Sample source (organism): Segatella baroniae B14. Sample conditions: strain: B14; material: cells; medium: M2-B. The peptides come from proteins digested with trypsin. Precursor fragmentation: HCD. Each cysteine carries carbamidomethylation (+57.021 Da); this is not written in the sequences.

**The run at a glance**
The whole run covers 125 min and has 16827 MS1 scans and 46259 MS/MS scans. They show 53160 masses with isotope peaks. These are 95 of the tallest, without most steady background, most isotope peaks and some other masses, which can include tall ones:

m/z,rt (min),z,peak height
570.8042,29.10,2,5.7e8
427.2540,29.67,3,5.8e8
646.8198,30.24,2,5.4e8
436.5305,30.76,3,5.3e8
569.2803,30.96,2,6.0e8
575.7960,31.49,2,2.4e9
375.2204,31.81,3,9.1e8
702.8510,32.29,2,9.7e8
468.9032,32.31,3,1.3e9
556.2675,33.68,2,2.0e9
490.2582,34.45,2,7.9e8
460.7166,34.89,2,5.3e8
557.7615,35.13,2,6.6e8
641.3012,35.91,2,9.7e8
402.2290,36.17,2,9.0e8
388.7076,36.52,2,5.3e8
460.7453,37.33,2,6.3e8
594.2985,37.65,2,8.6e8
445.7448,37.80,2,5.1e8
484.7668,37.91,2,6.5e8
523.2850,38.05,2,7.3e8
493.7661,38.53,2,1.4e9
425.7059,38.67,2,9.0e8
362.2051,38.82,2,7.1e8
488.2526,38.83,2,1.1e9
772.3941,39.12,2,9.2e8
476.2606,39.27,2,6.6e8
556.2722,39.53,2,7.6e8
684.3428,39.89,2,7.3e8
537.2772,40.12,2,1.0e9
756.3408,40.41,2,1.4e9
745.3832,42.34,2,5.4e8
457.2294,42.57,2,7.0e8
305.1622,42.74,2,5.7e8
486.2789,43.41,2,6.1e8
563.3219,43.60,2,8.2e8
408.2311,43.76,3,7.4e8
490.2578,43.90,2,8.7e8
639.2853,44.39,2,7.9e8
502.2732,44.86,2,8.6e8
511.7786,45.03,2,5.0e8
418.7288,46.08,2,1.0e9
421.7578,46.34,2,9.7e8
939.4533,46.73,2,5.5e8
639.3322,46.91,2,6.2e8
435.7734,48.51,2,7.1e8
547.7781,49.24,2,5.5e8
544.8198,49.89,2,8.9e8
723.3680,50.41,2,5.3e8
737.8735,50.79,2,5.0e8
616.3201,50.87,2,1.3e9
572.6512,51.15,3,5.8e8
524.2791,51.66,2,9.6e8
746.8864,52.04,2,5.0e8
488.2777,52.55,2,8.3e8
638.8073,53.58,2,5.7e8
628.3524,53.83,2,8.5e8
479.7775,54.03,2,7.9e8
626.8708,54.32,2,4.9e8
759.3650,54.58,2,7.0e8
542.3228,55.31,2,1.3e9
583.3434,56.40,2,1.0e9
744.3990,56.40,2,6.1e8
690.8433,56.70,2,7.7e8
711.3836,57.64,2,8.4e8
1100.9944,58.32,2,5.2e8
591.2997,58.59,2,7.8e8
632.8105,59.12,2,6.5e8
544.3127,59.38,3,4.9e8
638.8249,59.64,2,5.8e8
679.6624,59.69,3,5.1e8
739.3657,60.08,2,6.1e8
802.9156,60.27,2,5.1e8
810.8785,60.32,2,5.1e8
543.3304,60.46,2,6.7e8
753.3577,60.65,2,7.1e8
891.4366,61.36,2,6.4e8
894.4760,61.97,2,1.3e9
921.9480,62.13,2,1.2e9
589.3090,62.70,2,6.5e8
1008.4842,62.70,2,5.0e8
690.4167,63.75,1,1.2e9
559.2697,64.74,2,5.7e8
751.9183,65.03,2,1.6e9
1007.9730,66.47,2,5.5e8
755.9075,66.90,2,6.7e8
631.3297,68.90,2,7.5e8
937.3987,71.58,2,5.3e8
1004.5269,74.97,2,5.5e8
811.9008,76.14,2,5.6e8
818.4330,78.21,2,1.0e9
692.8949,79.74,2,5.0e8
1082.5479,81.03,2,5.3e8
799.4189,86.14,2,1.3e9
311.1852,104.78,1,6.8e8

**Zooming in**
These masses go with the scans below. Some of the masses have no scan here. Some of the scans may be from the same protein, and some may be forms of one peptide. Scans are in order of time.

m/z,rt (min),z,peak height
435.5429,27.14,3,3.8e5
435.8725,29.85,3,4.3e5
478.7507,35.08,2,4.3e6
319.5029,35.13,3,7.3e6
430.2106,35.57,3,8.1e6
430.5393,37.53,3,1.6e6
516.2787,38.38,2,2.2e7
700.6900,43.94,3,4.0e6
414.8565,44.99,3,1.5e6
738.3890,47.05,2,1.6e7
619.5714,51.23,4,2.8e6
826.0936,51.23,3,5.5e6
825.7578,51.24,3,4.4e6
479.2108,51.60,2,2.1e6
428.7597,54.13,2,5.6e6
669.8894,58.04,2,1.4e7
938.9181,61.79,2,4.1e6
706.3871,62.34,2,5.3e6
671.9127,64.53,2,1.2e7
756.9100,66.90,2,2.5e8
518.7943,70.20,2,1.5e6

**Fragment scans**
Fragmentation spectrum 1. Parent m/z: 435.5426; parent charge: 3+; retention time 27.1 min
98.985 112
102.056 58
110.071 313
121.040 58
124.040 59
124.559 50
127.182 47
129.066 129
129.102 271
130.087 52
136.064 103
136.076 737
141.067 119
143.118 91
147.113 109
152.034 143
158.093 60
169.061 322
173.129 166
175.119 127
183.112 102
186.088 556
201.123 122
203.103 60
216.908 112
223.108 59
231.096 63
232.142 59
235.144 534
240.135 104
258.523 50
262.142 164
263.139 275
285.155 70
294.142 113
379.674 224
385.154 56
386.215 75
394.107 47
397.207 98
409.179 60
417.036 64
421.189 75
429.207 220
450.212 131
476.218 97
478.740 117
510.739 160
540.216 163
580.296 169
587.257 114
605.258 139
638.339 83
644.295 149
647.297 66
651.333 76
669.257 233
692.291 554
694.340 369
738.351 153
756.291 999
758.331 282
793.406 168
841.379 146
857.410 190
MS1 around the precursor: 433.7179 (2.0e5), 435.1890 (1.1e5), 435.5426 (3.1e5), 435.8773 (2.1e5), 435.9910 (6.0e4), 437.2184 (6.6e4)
Peak identities: 136.076: imm. Y, 186.088: b2, 694.340: y7-CH4SO, 169.061: b2-NH3, 110.071: imm. H, 758.331: y7, 379.674: y7++, 429.207: y8++, 857.410: y8, 580.296: y6-CH4SO, 793.406: y8-CH4SO, 262.142: y5-CH4SO++, 510.739: y9++, 644.295: y6, 450.212: y4, 175.119: y1, 478.740: y9-CH4SO++, 294.142: y5++, 397.207: y8-CH4SO++, 386.215: y4-CH4SO, 285.155: b3, 158.093: a2, 232.142: y2
Sequence: GQVYVNGHAM(ox)GR (99%)
Source protein: Beta-galactosidase (PBR_0287, D8DV08, Segatella baroniae)

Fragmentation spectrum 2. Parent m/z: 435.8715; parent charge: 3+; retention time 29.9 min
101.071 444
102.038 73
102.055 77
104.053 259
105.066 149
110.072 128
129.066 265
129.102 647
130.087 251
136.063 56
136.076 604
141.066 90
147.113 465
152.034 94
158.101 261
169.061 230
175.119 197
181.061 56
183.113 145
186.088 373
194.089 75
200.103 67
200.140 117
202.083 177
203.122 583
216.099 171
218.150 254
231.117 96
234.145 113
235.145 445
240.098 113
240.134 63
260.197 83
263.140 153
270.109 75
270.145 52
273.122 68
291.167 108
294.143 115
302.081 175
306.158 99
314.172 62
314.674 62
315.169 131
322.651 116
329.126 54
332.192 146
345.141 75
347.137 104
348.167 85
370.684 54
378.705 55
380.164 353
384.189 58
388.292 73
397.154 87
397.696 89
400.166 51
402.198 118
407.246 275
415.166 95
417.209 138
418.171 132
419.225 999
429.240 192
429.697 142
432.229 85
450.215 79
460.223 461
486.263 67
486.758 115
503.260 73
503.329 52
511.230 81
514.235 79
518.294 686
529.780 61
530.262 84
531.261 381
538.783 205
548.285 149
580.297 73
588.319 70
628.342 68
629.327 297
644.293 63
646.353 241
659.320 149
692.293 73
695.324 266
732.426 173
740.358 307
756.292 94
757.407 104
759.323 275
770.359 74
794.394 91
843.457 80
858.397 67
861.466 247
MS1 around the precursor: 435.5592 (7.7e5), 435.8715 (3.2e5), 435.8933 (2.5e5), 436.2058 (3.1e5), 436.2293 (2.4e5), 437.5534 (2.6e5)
Compared with scan 1, the neutral mass is about 0.99 Da heavier. Shared peaks include that scan's b2, y1, y4, y5++ and y6. Moved by the same mass, divided by the ion's charge: scan 1's y7 to 759.323, y7++ to 380.164, y8 to 858.397, y8++ to 429.697, y9++ to 511.230.
Peak identities: 136.076: imm. Y, 101.071: imm. Q, 186.088: b2, 380.164: y7++, 759.323: y7, 695.324: y7-CH4SO, 104.053: imm. M, 169.061: b2-NH3, 175.119: y1, 429.697: y8++, 110.072: imm. H, 322.651: y6++, 294.143: y5++, 794.394: y8-CH4SO, 397.696: y8-CH4SO++, 348.167: y7-CH4SO++, 530.262: b5-NH3, 511.230: y9++, 450.215: y4, 580.297: y6-CH4SO, 858.397: y8, 644.293: y6
Sequence: GQVYVN(deam)GHAM(ox)GR (99%)
Source protein: Beta-galactosidase (PBR_0287, D8DV08, Segatella baroniae)

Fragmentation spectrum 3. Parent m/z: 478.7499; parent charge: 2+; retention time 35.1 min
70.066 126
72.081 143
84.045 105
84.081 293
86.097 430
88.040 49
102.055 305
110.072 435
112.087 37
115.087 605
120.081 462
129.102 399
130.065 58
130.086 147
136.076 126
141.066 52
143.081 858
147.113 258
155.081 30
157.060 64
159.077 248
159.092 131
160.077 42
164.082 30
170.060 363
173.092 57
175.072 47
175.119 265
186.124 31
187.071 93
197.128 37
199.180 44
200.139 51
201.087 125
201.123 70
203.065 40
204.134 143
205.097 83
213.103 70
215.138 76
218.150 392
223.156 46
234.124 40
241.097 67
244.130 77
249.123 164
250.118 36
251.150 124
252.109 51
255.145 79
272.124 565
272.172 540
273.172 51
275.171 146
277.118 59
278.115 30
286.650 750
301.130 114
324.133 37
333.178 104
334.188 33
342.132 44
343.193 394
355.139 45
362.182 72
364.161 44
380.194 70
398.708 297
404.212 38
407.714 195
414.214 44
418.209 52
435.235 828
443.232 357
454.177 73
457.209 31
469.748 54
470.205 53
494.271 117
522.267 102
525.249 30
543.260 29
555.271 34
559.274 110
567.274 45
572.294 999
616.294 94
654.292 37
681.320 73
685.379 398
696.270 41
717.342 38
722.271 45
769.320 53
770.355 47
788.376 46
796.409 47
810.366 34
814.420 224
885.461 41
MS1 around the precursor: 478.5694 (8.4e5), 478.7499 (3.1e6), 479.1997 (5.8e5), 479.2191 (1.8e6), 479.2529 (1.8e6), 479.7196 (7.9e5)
Peak identities: 572.294: y4, 143.081: b2, 435.235: y3, 286.650: y4++, 115.087: a2, 272.124: b3, 272.172: y2, 110.072: imm. H, 86.097: imm. L/I, 685.379: y5, 343.193: y5++, 443.232: y7++, 102.055: imm. E, 398.708: y6-H2O++, 175.119: y1, 814.420: y6, 407.714: y6++, 70.066: imm. P, 136.076: imm. Y, 201.087: int(AE), 251.150: int(LH), 494.271: a5, 301.130: int(HY), 84.045: imm. E-H2O, 522.267: b5, 255.145: y2-NH3, 244.130: a3, 362.182: int(ELH-H2O), 380.194: int(ELH), 173.092: int(AE-CO), 469.748: precursor-H2O++, 418.209: y3-NH3, 796.409: y6-H2O, 223.156: int(LH-CO), 414.214: int(LHY), 885.461: y7, 112.087: imm. R-NH3, 555.271: y4-NH3, 543.260: int(ELHY)
Sequence: AAELHYPR (99%)
Source protein: Beta-galactosidase (PBR_0287, D8DV08, Segatella baroniae)
Likely interfering peptide: FENYADAK, charge 2, m/z 479.22; its peaks: 147.113: y1, 218.150: y2, 277.118: b2, 333.178: y3, 404.212: y4, 567.274: y5, 681.320: y6, 810.366: y7

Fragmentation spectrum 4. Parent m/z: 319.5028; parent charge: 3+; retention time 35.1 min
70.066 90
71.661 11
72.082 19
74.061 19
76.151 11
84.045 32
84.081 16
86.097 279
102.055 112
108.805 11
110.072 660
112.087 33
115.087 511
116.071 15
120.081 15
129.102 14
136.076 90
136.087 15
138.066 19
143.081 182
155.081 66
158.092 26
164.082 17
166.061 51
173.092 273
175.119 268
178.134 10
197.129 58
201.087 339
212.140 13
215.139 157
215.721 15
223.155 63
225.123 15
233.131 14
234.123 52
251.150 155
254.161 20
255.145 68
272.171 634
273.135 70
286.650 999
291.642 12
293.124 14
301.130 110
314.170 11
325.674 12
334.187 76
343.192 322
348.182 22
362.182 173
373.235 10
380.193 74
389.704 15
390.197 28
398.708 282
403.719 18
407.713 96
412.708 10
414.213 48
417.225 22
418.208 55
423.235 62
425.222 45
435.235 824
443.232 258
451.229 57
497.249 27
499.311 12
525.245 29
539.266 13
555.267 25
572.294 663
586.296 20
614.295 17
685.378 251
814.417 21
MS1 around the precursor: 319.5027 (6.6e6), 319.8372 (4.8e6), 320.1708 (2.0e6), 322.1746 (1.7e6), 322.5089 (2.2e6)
Same neutral mass as scan 3, in a different charge state and at about the same time. Shared peaks include that scan's y3, y4, y4++, y5, y5++, y6, y6++ and y7++.
Peak identities: 286.650: y4++, 435.235: y3, 572.294: y4, 110.072: imm. H, 272.171: y2, 115.087: a2, 201.087: int(AE), 343.192: y5++, 398.708: y6-H2O++, 86.097: imm. L/I, 173.092: int(AE-CO), 175.119: y1, 443.232: y7++, 685.378: y5, 143.081: b2, 362.182: int(ELH-H2O), 251.150: int(LH), 102.055: imm. E, 301.130: int(HY), 407.713: y6++, 136.076: imm. Y, 70.066: imm. P, 380.193: int(ELH), 273.135: int(HY-CO), 255.145: y2-NH3, 223.155: int(LH-CO), 451.229: int(AELH), 418.208: y3-NH3, 414.213: int(LHY), 112.087: imm. R-NH3, 84.045: imm. E-H2O, 158.092: y1-NH3, 555.267: y4-NH3, 417.225: y3-H2O, 814.417: y6, 254.161: y2-H2O, 314.170: int(AEL)
Sequence: AAELHYPR (99%)
Source protein: Beta-galactosidase (PBR_0287, D8DV08, Segatella baroniae)

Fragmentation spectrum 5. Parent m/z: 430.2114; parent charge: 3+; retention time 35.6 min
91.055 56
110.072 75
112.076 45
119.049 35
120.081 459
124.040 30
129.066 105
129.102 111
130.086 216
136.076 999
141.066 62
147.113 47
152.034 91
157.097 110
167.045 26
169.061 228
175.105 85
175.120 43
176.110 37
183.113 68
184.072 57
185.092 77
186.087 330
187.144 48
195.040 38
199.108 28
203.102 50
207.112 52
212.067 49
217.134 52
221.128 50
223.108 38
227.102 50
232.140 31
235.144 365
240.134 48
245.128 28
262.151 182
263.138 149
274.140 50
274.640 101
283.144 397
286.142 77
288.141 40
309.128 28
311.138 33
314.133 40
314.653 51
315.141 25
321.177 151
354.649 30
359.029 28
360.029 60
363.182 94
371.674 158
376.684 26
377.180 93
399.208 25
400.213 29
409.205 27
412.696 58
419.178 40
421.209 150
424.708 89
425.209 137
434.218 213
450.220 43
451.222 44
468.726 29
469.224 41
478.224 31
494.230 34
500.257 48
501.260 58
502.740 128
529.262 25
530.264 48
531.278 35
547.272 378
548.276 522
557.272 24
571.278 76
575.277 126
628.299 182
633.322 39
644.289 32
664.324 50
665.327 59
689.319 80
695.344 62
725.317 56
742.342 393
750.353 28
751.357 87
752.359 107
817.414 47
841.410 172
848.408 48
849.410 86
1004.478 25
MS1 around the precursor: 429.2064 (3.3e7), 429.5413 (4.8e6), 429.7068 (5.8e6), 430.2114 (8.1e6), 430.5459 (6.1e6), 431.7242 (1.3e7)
Relative to scan 1, the neutral mass is about 15.99 Da lighter. Recurring here: that scan's b2, y1 and y2. Shifted by that mass, divided by the ion's charge: that scan's y4 to 434.218, y5++ to 286.142, y6 to 628.299, y7 to 742.342, y7++ to 371.674.
Peak identities: 136.076: imm. Y, 742.342: y7, 186.087: b2, 169.061: b2-NH3, 434.218: y4, 628.299: y6, 841.410: y8, 371.674: y7++, 421.209: y8++, 502.740: y9++, 363.182: y3, 286.142: y5++, 571.278: y5, 110.072: imm. H, 412.696: y8-NH3++, 725.317: y7-NH3, 314.653: y6++, 530.264: b5-NH3, 175.120: y1, 494.230: y9-NH3++, 232.140: y2, 309.128: int(NGH), 1004.478: y9
Sequence: GQVYVNGHAMGR (99%)
Source protein: Beta-galactosidase (PBR_0287, D8DV08, Segatella baroniae)
Likely interfering peptide: NNPFKNPTDSR, charge 3, m/z 430.55; its peaks: 262.151: y2, 377.180: y3, 478.224: y4, 575.277: y5, 689.319: y6, 817.414: y7

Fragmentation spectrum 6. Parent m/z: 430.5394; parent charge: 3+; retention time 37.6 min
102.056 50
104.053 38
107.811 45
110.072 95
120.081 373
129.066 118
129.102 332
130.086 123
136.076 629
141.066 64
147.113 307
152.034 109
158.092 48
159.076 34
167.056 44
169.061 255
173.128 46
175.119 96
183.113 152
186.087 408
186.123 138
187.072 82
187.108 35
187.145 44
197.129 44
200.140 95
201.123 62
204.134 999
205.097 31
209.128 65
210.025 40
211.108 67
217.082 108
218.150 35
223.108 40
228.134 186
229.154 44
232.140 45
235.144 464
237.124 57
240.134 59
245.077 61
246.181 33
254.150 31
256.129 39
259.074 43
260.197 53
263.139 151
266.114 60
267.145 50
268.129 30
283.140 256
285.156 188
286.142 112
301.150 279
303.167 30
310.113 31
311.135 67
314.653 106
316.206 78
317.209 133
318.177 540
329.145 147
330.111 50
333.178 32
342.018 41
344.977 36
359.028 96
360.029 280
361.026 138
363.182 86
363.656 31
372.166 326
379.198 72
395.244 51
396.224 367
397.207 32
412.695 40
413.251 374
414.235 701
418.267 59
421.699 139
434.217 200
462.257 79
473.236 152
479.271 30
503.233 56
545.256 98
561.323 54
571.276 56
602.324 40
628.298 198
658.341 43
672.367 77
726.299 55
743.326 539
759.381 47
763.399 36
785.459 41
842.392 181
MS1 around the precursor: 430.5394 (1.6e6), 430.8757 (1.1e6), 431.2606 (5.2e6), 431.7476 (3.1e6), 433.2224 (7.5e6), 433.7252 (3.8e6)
Compared with scan 5, this peptide measures about 0.98 Da heavier. Shared peaks include that scan's y1, y2, y3, y4, y5, y5++, y6 and y6++. Moved by the same mass, divided by the ion's charge: that scan's y7 to 743.326, y7++ to 372.166, y8 to 842.392, y8++ to 421.699, y9++ to 503.233.
Peak identities: 136.076: imm. Y, 743.326: y7, 186.087: b2, 372.166: y7++, 169.061: b2-NH3, 434.217: y4, 628.298: y6, 285.156: b3, 842.392: y8, 421.699: y8++, 286.142: y5++, 314.653: y6++, 175.119: y1, 110.072: imm. H, 363.182: y3, 571.276: y5, 503.233: y9++, 726.299: y7-NH3, 267.145: b3-H2O, 158.092: a2, 232.140: y2, 104.053: imm. M, 363.656: y7-NH3++, 310.113: int(N(deam)GH), 268.129: b3-NH3
Sequence: GQVYVN(deam)GHAMGR (99%)
Source protein: Beta-galactosidase (PBR_0287, D8DV08, Segatella baroniae)

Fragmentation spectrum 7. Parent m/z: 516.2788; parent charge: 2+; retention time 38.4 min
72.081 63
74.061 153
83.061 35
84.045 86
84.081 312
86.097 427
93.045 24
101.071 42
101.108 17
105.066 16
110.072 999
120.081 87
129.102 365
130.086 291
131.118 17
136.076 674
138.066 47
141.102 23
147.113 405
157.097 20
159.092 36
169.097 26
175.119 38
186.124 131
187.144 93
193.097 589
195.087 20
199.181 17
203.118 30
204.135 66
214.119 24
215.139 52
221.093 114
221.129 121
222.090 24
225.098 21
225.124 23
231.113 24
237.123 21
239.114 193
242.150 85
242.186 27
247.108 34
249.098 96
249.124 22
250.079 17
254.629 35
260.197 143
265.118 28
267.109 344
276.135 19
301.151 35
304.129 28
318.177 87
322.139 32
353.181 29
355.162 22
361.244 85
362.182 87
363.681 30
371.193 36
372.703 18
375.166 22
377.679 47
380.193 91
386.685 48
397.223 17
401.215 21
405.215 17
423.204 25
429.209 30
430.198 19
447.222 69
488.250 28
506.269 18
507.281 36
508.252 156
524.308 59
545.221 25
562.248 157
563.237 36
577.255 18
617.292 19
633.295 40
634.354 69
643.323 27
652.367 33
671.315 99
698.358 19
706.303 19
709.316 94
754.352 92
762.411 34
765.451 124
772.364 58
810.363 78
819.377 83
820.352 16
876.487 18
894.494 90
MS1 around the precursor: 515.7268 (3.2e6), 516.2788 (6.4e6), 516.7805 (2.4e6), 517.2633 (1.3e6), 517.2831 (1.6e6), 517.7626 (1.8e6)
Peak identities: 110.072: imm. H, 136.076: imm. Y, 86.097: imm. L/I, 147.113: y1, 129.102: y1-H2O, 267.109: b2, 84.081: imm. K-NH3, 130.086: y1-NH3, 239.114: a2, 508.252: b4, 74.061: imm. T, 260.197: y2, 765.451: y6, 671.315: b5, 249.098: b2-H2O, 187.144: int(TL-CO), 754.352: b6-H2O, 380.193: b3, 894.494: y7, 318.177: y5-NH3++, 362.182: b3-H2O, 84.045: imm. E-H2O, 242.150: int(IQ), 361.244: y3, 634.354: y5-H2O, 524.308: y4, 772.364: b6, 215.139: int(TL), 386.685: b6++, 377.679: b6-H2O++, 101.071: imm. Q, 371.193: int(EIQ), 254.629: b4++, 247.108: int(YT-H2O), 652.367: y5, 353.181: int(EIQ-H2O), 265.118: int(YT), 643.323: a5, 242.186: y2-H2O, 237.123: int(YT-CO), 876.487: y7-H2O, 405.215: int(IQY), 101.108: imm. K
Sequence: HEIQYTLK (99%)
Source protein: Beta-galactosidase (PBR_0287, D8DV08, Segatella baroniae)
Likely interfering peptide: GYTFDENGK, charge 2, m/z 515.73; its peaks: 204.135: y2, 221.093: b2, 322.139: b3, 447.222: y4, 562.248: y5, 709.316: y6, 810.363: y7

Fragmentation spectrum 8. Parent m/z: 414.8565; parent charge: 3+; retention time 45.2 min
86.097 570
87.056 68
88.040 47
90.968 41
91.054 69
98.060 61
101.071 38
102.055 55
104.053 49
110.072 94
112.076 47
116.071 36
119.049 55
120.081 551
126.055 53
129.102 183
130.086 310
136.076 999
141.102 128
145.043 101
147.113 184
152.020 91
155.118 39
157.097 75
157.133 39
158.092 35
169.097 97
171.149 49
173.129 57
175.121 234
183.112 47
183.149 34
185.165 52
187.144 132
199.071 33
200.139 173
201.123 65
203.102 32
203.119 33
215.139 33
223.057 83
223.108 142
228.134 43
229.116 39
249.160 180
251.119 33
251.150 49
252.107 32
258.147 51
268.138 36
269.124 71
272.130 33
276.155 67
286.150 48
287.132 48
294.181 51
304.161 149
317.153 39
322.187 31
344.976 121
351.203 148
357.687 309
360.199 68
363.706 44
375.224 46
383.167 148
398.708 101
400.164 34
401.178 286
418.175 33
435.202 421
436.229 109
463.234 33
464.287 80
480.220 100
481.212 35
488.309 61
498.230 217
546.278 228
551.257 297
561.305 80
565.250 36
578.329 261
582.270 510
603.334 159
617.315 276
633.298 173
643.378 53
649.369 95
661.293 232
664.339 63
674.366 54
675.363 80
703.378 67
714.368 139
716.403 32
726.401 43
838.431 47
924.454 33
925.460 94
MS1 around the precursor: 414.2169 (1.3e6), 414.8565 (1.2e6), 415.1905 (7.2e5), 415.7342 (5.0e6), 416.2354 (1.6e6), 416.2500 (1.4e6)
Peak identities: 136.076: imm. Y, 120.081: imm. F, 582.270: y4, 435.202: y3, 401.178: b3, 175.121: y1, 661.293: b5, 498.230: b4, 633.298: a5, 304.161: y2, 383.167: b3-H2O, 480.220: b4-H2O, 269.124: b2-NH3, 102.055: a1, 104.053: imm. M, 286.150: b2, 287.132: y2-NH3, 88.040: imm. D, 268.138: b2-H2O, 158.092: y1-NH3, 418.175: y3-NH3
Sequence: ERDPYFMER (99%)
Source protein: Beta-galactosidase (PBR_0287, D8DV08, Segatella baroniae)

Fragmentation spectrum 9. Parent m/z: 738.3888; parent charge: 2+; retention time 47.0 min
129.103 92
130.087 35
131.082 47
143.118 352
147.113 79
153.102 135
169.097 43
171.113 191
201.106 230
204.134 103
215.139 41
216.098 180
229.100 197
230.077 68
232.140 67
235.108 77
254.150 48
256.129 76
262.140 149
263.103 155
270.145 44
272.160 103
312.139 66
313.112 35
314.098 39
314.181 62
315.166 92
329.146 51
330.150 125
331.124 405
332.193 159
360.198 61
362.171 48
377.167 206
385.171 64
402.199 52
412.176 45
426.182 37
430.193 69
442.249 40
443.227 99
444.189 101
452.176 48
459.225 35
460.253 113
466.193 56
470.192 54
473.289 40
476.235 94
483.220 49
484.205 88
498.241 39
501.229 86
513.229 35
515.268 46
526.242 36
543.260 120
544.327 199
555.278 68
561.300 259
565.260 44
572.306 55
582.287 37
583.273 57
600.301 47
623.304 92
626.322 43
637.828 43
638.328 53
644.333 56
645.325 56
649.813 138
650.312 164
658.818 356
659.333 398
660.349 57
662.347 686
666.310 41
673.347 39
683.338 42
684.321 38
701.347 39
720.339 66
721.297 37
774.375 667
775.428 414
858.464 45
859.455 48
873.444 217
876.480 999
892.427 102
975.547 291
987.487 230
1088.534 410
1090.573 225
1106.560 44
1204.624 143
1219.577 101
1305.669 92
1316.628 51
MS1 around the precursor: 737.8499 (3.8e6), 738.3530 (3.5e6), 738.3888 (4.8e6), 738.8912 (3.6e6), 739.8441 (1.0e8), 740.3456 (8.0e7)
Peak identities: 876.480: y8, 662.347: y6, 775.428: y7, 331.124: int(TND), 143.118: a2, 975.547: y9, 561.300: y5, 1090.573: y10, 171.113: b2, 216.098: int(TN), 332.193: y3, 1204.624: y11, 153.102: b2-H2O, 460.253: y4, 204.134: y2, 272.160: b3, 443.227: y4-NH3, 129.103: y1-H2O, 315.166: y3-NH3, 1305.669: y12, 484.205: b5-NH3, 501.229: b5, 147.113: y1, 430.193: int(TNDV), 230.077: int(ND), 314.181: y3-H2O, 583.273: b6-NH3, 644.333: y6-H2O, 645.325: y6-NH3, 572.306: a6, 329.146: int(NDV), 483.220: b5-H2O, 859.455: y8-NH3, 254.150: b3-H2O, 600.301: b6, 858.464: y8-H2O, 683.338: b7-H2O, 215.139: int(IT), 701.347: b7, 684.321: b7-NH3, 582.287: b6-H2O, 130.087: y1-NH3, 313.112: int(TND-H2O)
Sequence: GITNDVTITTQQGK (99%)
Source protein: Beta-galactosidase (PBR_0287, D8DV08, Segatella baroniae)
Likely interfering peptide: SAPMTNVDDALQGR, charge 2, m/z 737.85; its peaks: 232.140: y2, 256.129: b3, 360.198: y3, 774.375: y7, 873.444: y8, 987.487: y9, 1088.534: y10, 1219.577: y11, 1316.628: y12

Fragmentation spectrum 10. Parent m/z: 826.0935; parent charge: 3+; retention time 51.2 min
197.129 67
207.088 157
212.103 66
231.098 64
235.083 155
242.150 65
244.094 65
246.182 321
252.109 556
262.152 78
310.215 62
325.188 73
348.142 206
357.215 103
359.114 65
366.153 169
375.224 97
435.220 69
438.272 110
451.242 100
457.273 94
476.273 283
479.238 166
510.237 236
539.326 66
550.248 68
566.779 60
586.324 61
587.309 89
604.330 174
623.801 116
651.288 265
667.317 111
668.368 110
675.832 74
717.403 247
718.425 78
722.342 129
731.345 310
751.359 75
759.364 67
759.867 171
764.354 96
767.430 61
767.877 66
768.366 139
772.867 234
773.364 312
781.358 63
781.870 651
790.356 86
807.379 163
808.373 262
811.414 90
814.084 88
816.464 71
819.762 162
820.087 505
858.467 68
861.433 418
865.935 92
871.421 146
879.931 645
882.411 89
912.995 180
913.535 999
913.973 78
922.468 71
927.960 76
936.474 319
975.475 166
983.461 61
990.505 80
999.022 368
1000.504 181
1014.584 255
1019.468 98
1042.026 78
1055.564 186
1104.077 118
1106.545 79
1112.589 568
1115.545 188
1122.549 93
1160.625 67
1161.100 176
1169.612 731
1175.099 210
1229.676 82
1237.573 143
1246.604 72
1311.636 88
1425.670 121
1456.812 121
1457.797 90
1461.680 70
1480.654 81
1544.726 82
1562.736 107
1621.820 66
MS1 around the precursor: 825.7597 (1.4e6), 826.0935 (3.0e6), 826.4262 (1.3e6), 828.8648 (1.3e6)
Peak identities: 913.535: y8, 1169.612: y21++, 781.870: b14++, 879.931: b16++, 1112.589: y20++, 252.109: b2, 820.087: precursor-NH3+++, 999.022: y18++, 246.182: y2, 936.474: b17++, 773.364: b14-NH3++, 731.345: b13++, 476.273: y4, 651.288: b6, 1014.584: y9, 510.237: b9++, 772.867: b14-H2O++, 348.142: b3-H2O, 1115.545: b20++, 1055.564: y19++, 1000.504: b18++, 912.995: y16++, 1161.100: y21-NH3++, 604.330: y5, 366.153: b3, 479.238: b4, 819.762: precursor-H2O+++, 235.083: b2-NH3, 871.421: b16-NH3++, 722.342: b13-H2O++, 1456.812: y13, 1104.077: y20-NH3++, 623.801: b11++, 667.317: b12++, 438.272: int(PVLQ), 1562.736: b14, 357.215: y3-H2O, 451.242: a4, 1019.468: b9, 375.224: y3, 457.273: y8++, 587.309: y5-NH3, 790.356: b7-NH3, 1229.676: y11, 1544.726: b14-H2O, 990.505: y18-NH3++, 1106.545: b20-H2O++, 1042.026: b19-H2O++, 927.960: b17-NH3++, 1246.604: b11, 1461.680: b13, 197.129: int(PV), 242.150: int(LQ), 231.098: int(TE), 310.215: int(PVL), 586.324: y5-H2O, 566.779: b10++
Sequence: HNNIGDRPDLNSQTPVLQTEVK isolated at M+1 (99%)
Source protein: Beta-galactosidase (PBR_0287, D8DV08, Segatella baroniae)

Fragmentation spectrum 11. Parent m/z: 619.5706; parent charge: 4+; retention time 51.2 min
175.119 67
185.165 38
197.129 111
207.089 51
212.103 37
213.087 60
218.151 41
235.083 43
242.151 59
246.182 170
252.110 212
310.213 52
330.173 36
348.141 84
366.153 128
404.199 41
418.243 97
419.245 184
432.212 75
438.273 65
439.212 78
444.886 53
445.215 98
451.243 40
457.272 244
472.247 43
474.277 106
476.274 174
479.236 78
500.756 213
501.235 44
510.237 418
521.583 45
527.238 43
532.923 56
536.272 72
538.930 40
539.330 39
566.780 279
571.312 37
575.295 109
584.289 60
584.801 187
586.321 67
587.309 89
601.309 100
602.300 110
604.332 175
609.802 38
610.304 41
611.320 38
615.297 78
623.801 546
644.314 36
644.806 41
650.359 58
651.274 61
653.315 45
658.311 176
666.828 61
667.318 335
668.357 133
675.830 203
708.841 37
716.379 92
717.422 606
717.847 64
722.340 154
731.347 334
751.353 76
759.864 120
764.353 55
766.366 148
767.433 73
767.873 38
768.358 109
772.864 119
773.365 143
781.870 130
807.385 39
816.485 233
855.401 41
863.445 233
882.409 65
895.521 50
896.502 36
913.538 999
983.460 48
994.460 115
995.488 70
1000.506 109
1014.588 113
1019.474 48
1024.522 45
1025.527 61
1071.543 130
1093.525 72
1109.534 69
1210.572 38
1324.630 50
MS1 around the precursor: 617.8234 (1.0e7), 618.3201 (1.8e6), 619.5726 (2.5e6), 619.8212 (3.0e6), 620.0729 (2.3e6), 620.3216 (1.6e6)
Peak identities: 913.538: y8, 717.422: y6, 623.801: b11++, 510.237: b9++, 667.318: b12++, 731.347: b13++, 566.780: b10++, 457.272: y8++, 816.485: y7, 252.110: b2, 658.311: b12-H2O++, 604.332: y5, 476.274: y4, 246.182: y2, 722.340: b13-H2O++, 773.365: b14-NH3++, 781.870: b14++, 366.153: b3, 772.864: b14-H2O++, 1014.588: y9, 197.129: int(PV), 1000.506: b18++, 445.215: b12+++, 587.309: y5-NH3, 348.141: b3-H2O, 479.236: b4, 586.321: y5-H2O, 438.273: int(PVLQ), 213.087: int(PD), 242.151: int(LQ), 310.213: int(PVL), 895.521: y8-H2O, 1019.474: b9, 521.583: b14+++, 501.235: b9-H2O++, 235.083: b2-NH3, 404.199: b7++, 451.243: a4, 807.385: b7
Sequence: HNNIGDRPDLNSQTPVLQTEVK (99%)
Source protein: Beta-galactosidase (PBR_0287, D8DV08, Segatella baroniae)

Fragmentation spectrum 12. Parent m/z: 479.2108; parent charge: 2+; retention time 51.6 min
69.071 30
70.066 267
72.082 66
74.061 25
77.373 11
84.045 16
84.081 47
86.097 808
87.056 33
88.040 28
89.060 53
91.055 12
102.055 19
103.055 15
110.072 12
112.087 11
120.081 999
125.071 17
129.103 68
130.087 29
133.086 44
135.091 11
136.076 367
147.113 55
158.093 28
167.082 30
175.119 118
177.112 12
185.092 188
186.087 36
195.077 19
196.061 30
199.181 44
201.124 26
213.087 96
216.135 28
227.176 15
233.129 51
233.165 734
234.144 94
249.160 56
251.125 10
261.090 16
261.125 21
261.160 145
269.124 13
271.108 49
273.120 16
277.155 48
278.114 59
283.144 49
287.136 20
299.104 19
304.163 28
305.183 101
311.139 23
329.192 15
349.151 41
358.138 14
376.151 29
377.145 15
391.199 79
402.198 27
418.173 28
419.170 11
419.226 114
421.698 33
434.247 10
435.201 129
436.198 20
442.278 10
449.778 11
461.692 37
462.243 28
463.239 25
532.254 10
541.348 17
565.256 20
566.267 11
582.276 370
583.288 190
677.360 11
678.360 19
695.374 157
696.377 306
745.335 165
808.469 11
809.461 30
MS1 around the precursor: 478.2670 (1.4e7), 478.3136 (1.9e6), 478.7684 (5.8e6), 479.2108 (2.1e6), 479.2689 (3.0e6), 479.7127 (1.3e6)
Relative to scan 8, this peptide measures about 285.14 Da lighter. Shared peaks include scan 8's y1, y2, y3 and y4. Moved by the same mass: scan 8's b4 to 213.087 (b2 here), b5 to 376.151 (b3 here).
Peak identities: 120.081: imm. F, 582.276: y4, 136.076: imm. Y, 70.066: imm. P, 185.092: a2, 745.335: y5, 435.201: y3, 175.119: y1, 213.087: b2, 233.129: int(PY-CO), 283.144: int(YF-CO), 421.698: y6++, 376.151: b3, 88.040: a1, 158.093: y1-NH3, 304.163: y2, 418.173: y3-NH3, 311.139: int(YF), 261.125: int(PY), 287.136: y2-NH3, 102.055: imm. E, 195.077: b2-H2O, 84.045: imm. E-H2O, 261.090: int(ME), 358.138: b3-H2O, 112.087: imm. R-NH3
Sequence: DPYFMER (99%)
Source protein: Beta-galactosidase (PBR_0287, D8DV08, Segatella baroniae)

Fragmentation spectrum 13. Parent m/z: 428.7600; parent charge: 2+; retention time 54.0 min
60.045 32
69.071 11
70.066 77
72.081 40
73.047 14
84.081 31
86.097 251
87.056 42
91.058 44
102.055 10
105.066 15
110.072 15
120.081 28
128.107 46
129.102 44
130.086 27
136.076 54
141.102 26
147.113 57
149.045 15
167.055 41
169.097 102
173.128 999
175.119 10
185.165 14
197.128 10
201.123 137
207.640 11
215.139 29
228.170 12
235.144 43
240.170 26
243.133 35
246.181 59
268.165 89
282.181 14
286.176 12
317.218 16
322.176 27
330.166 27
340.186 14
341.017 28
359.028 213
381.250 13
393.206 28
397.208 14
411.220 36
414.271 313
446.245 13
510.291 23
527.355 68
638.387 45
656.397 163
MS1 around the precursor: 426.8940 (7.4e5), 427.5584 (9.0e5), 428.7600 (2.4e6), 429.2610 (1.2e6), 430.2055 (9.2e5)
Peak identities: 173.128: a2, 414.271: y4, 86.097: imm. L/I, 656.397: y6, 201.123: b2, 169.097: int(PA), 268.165: int(PAV), 70.066: imm. P, 527.355: y5, 246.181: y2, 147.113: y1, 638.387: y6-H2O, 129.102: y1-H2O, 72.081: imm. V, 243.133: int(IE), 60.045: a1, 84.081: imm. K-NH3, 215.139: int(IE-CO), 322.176: int(ELP-H2O), 130.086: y1-NH3, 330.166: b3, 141.102: int(PA-CO), 317.218: y3, 340.186: int(ELP), 282.181: int(LPA), 381.250: int(LPAV), 228.170: y2-H2O, 207.640: y4++, 102.055: imm. E
Sequence: SIELPAVK (99%)
Source protein: Beta-galactosidase (PBR_0287, D8DV08, Segatella baroniae)

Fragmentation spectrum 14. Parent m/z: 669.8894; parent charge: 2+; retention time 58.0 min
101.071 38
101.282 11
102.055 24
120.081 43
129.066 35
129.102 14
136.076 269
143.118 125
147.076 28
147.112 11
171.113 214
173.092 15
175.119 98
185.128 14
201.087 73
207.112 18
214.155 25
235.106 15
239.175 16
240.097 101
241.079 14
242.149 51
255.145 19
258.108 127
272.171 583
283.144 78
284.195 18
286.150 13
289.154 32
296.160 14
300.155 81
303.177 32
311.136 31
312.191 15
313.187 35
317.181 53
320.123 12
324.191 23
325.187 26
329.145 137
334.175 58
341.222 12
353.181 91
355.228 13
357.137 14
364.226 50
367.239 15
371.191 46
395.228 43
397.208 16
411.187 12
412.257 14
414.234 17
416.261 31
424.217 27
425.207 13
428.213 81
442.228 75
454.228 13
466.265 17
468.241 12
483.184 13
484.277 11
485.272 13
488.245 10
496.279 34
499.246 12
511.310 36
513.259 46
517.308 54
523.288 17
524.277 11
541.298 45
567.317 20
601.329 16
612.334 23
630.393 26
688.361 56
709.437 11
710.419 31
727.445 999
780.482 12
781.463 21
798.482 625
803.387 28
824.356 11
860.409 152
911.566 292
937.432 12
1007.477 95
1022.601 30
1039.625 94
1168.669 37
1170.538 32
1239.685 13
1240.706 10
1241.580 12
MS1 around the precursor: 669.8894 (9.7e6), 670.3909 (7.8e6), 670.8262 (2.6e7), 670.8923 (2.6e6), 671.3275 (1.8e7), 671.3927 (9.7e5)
Peak identities: 727.445: y6, 798.482: y7, 911.566: y8, 171.113: b2, 329.145: int(AEQ), 258.108: int(EQ), 143.118: a2, 240.097: int(EQ-H2O), 175.119: y1, 1039.625: y9, 353.181: int(EQL-H2O), 428.213: b4, 300.155: b3, 442.228: int(AEQL), 201.087: int(AE), 517.308: y4, 242.149: int(QL), 364.226: y6++, 371.191: int(EQL), 541.298: b5, 101.071: imm. Q, 1168.669: y10, 511.310: y9-H2O++, 313.187: int(QLA), 303.177: y2, 416.261: y3, 710.419: y6-NH3, 311.136: int(AEQ-H2O), 1022.601: y9-NH3, 630.393: y5, 214.155: int(QL-CO), 102.055: imm. E, 612.334: b6, 781.463: y7-NH3, 523.288: b5-H2O, 173.092: int(AE-CO), 312.191: int(PLT), 185.128: int(LA), 286.150: y2-NH3, 411.187: b4-NH3, 709.437: y6-H2O
Sequence: VAEQLAPLTIQR (99%)
Source protein: Beta-galactosidase (PBR_0287, D8DV08, Segatella baroniae)
Likely interfering peptide: VAYFGDSITDPR, charge 2, m/z 670.83; its peaks: 272.171: y2, 334.175: b3, 488.245: y4, 601.329: y5, 688.361: y6, 803.387: y7, 860.409: y8, 1007.477: y9, 1170.538: y10, 1241.580: y11

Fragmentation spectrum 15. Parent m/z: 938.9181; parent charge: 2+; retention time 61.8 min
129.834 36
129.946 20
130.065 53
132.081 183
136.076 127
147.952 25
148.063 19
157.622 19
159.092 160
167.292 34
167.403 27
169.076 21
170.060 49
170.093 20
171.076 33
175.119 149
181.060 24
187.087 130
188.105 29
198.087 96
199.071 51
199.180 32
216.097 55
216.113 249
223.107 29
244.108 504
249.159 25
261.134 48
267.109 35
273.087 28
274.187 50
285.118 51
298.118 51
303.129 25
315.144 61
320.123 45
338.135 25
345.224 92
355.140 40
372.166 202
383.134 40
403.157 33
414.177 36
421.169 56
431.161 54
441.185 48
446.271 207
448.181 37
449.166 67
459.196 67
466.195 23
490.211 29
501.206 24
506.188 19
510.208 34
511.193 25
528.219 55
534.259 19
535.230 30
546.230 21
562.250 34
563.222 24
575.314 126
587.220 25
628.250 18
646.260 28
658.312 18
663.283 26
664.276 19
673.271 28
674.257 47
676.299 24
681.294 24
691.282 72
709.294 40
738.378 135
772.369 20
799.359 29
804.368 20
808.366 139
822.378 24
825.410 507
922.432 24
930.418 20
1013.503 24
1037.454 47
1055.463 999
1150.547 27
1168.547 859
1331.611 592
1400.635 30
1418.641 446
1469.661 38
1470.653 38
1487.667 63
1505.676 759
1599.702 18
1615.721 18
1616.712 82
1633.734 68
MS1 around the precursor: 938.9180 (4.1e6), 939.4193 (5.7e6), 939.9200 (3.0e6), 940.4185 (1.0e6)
Peak identities: 1055.463: y9, 1168.547: y10, 1505.676: y13, 1331.611: y11, 825.410: y7, 244.108: b2, 1418.641: y12, 216.113: a2, 446.271: y4, 372.166: b3, 159.092: imm. W, 175.119: y1, 808.366: y14-H2O++, 738.378: y6, 136.076: imm. Y, 575.314: y5, 198.087: int(QS-H2O), 345.224: y3, 1616.712: y14-NH3, 691.282: b6-H2O, 1633.734: y14, 459.196: b4, 1487.667: y13-H2O, 315.144: int(WQ), 216.097: int(QS), 528.219: b5-H2O, 285.118: int(QSS-H2O), 274.187: y2, 441.185: b4-H2O, 1037.454: y9-H2O, 320.123: int(SSY-H2O), 355.140: b3-NH3, 709.294: b6, 1400.635: y12-H2O, 188.105: int(QS-CO), 1150.547: y10-H2O, 338.135: int(SSY), 303.129: int(QSS), 922.432: y8-H2O, 822.378: b7, 681.294: a6, 466.195: int(QSSY), 546.230: b5, 804.368: b7-H2O, 1615.721: y14-H2O
Sequence: GWQSSYIDDSYETAVR (99%)
Source protein: Beta-galactosidase (PBR_0287, D8DV08, Segatella baroniae)

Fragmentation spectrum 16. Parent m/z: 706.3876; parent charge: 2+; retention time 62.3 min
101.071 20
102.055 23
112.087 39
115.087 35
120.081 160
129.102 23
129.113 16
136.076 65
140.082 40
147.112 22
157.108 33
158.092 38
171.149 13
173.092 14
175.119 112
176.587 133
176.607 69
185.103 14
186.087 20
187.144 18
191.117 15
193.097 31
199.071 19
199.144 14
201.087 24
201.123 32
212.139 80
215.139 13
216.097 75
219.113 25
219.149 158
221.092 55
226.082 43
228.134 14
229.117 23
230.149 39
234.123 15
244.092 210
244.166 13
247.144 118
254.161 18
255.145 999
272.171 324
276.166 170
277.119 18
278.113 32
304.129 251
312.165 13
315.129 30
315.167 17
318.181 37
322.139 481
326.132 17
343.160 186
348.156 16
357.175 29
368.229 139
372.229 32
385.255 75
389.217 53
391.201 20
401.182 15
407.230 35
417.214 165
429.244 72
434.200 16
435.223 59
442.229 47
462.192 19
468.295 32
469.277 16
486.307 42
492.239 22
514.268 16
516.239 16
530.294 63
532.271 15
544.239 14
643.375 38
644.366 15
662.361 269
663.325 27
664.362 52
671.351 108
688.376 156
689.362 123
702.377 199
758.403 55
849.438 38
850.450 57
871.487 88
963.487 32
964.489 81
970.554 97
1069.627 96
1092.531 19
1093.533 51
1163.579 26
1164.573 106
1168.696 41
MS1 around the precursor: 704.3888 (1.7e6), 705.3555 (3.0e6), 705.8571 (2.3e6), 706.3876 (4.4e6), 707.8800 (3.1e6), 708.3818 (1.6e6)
Peak identities: 244.092: b2, 343.160: b3, 970.554: y9, 1069.627: y10, 871.487: y8, 216.097: a2, 429.244: y4, 530.294: y5, 758.403: y7, 442.229: b4, 226.082: b2-H2O, 1168.696: y11, 643.375: y6, 102.055: imm. E, 129.102: y1-H2O, 147.112: y1, 101.071: imm. Q, 326.132: b3-NH3, 315.167: a3
Sequence: NEVVVLDITGPQK (90%)
Source protein: Beta-galactosidase (PBR_0287, D8DV08, Segatella baroniae)

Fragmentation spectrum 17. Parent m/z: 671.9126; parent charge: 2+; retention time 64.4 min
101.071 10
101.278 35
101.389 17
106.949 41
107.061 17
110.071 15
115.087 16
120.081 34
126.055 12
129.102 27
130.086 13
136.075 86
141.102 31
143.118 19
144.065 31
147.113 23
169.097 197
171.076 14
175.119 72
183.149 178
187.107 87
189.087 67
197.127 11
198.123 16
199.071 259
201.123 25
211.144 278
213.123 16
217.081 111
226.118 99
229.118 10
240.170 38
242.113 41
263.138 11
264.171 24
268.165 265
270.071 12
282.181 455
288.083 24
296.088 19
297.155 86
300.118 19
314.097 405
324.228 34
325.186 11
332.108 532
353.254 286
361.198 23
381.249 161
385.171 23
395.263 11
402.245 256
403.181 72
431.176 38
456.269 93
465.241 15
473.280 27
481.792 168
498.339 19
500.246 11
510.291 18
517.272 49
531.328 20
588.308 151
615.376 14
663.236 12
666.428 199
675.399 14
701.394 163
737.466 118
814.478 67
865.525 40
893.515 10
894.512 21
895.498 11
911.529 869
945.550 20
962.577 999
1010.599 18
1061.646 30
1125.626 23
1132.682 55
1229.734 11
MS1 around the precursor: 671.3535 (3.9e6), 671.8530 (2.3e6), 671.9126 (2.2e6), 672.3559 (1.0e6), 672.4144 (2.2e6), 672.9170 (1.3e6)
Peak identities: 962.577: y9, 282.181: b3, 353.254: a4, 211.144: b2, 268.165: int(PAV), 666.428: y6, 183.149: a2, 481.792: y9++, 381.249: b4, 737.466: y7, 297.155: int(PQA), 175.119: y1, 1132.682: y11, 865.525: y8, 324.228: int(PLI), 1061.646: y10, 473.280: y9-NH3++, 264.171: b3-H2O, 531.328: y10++, 945.550: y9-NH3, 498.339: y4, 615.376: y12++, 395.263: int(APLI), 1229.734: y12, 325.186: int(VPQ), 101.071: imm. Q
Sequence: LPAVPQAPAPLIR (99%)
Source protein: Beta-galactosidase (PBR_0287, D8DV08, Segatella baroniae)
Likely interfering peptide: DTDVPLIADGGLR, charge 2, m/z 671.35; its peaks: 217.081: b2, 332.108: b3, 402.245: y4, 431.176: b4, 517.272: y5, 588.308: y6, 701.394: y7, 814.478: y8, 911.529: y9, 1010.599: y10, 1125.626: y11

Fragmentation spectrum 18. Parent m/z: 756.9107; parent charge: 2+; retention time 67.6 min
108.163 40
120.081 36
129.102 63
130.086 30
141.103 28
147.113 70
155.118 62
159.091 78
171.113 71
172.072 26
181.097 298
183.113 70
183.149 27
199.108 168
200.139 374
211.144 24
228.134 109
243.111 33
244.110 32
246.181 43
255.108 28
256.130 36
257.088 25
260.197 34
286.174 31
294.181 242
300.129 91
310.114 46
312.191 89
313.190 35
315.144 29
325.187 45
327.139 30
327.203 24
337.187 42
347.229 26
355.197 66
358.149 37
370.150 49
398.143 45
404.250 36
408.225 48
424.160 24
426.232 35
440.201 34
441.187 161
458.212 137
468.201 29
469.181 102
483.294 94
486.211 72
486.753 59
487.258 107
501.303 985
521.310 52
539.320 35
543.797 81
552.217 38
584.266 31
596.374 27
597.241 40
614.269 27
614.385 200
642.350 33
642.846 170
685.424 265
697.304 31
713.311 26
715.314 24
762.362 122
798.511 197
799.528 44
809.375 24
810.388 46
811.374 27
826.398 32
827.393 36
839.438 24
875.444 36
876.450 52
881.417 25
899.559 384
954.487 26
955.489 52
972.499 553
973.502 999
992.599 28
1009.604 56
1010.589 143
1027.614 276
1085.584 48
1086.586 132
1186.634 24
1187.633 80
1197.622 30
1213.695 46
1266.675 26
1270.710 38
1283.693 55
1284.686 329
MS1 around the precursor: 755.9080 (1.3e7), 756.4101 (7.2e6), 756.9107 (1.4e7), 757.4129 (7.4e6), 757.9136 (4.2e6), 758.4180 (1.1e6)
Peak identities: 501.303: y5, 899.559: y9, 1027.614: y10, 685.424: y7, 614.385: y6, 798.511: y8, 1010.589: y10-NH3, 458.212: a5, 469.181: b5-NH3, 483.294: y5-H2O, 300.129: b4, 159.091: imm. W, 486.211: b5, 147.113: y1, 355.197: int(PGTV), 129.102: y1-H2O, 1009.604: y10-H2O, 1213.695: y11, 810.388: b8-H2O, 246.181: y2, 597.241: b6-NH3, 1270.710: y12, 358.149: int(NGW), 404.250: y4, 256.130: int(PGT), 243.111: b3, 697.304: b7-H2O, 286.174: int(TLA), 130.086: y1-NH3, 468.201: b5-H2O, 614.269: b6, 596.374: y6-H2O, 811.374: b8-NH3, 347.229: y3, 881.417: b9-H2O, 715.314: b7
Sequence: AGNGWQTLALPGTVK (99%)
Source protein: Beta-galactosidase (PBR_0287, D8DV08, Segatella baroniae)
Likely interfering peptide: NLPTLPIGNSDELK, charge 2, m/z 755.91; its peaks: 228.134: b2, 260.197: y2, 325.187: b3, 426.232: b4, 539.320: b5, 762.362: y7, 875.444: y8, 972.499: y9, 1085.584: y10, 1186.634: y11

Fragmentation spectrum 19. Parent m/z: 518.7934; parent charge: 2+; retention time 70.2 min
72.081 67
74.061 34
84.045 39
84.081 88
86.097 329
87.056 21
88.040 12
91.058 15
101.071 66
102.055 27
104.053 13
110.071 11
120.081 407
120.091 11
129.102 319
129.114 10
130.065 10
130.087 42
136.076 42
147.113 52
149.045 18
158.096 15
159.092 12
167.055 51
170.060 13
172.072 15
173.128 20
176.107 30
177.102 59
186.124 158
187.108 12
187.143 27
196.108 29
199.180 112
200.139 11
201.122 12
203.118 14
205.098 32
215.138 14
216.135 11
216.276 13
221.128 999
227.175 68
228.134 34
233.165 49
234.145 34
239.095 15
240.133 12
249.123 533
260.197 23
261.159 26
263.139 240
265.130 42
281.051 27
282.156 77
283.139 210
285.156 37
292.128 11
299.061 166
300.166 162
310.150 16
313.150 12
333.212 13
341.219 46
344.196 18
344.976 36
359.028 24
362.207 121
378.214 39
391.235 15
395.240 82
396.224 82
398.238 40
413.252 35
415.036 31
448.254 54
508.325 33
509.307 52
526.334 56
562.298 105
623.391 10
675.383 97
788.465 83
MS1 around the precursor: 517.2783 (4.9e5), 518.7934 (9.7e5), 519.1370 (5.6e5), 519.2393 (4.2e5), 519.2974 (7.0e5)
Peak identities: 221.128: a2, 249.123: b2, 120.081: imm. F, 86.097: imm. L/I, 263.139: y2, 300.166: int(NGK), 186.124: int(GK), 362.207: b3, 199.180: int(LL-CO), 562.298: y5, 675.383: y6, 84.081: imm. K-NH3, 788.465: y7, 227.175: int(LL), 448.254: y4, 233.165: int(FL-CO), 341.219: int(LLN), 398.238: int(LLNG), 285.156: int(LNG), 413.252: int(LNGK), 228.134: int(LN), 74.061: a1, 261.159: int(FL), 87.056: imm. N, 344.196: b3-H2O, 172.072: int(NG), 391.235: y3, 200.139: int(LN-CO)
Sequence: TFLLNGKPF (99%)
Source protein: Beta-galactosidase (PBR_0287, D8DV08, Segatella baroniae)

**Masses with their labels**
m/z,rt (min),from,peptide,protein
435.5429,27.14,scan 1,GQVYVNGHAM(ox)GR,Beta-galactosidase (D8DV08)
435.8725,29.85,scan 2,GQVYVN(deam)GHAM(ox)GR,Beta-galactosidase (D8DV08)
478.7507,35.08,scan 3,AAELHYPR,Beta-galactosidase (D8DV08)
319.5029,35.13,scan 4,AAELHYPR,Beta-galactosidase (D8DV08)
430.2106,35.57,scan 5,GQVYVNGHAMGR,Beta-galactosidase (D8DV08)
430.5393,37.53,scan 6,GQVYVN(deam)GHAMGR,Beta-galactosidase (D8DV08)
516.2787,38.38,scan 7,HEIQYTLK,Beta-galactosidase (D8DV08)
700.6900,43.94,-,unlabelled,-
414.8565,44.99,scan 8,ERDPYFMER,Beta-galactosidase (D8DV08)
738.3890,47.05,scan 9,GITNDVTITTQQGK,Beta-galactosidase (D8DV08)
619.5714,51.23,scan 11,HNNIGDRPDLNSQTPVLQTEVK,Beta-galactosidase (D8DV08)
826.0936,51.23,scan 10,HNNIGDRPDLNSQTPVLQTEVK isolated at M+1,Beta-galactosidase (D8DV08)
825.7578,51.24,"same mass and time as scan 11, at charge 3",HNNIGDRPDLNSQTPVLQTEVK,Beta-galactosidase (D8DV08)
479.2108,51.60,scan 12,DPYFMER,Beta-galactosidase (D8DV08)
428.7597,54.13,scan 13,SIELPAVK,Beta-galactosidase (D8DV08)
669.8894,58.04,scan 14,VAEQLAPLTIQR,Beta-galactosidase (D8DV08)
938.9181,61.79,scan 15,GWQSSYIDDSYETAVR,Beta-galactosidase (D8DV08)
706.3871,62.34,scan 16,NEVVVLDITGPQK,Beta-galactosidase (D8DV08)
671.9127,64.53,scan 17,LPAVPQAPAPLIR,Beta-galactosidase (D8DV08)
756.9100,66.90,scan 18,AGNGWQTLALPGTVK,Beta-galactosidase (D8DV08)
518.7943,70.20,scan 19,TFLLNGKPF,Beta-galactosidase (D8DV08)

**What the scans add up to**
- Scans 1, 2, 3, 4, 5, 6, 7, 8, 9, 10, 11, 12, 13, 14, 15, 16, 17, 18 and 19: 14 peptides of Beta-galactosidase (PBR_0287, D8DV08, Segatella baroniae). These scans cover residues 37-45, 49-56, 146-154, 162-173, 357-369, 453-460, 486-523, 567-578, 600-612 and 634-670 of its 781 residues.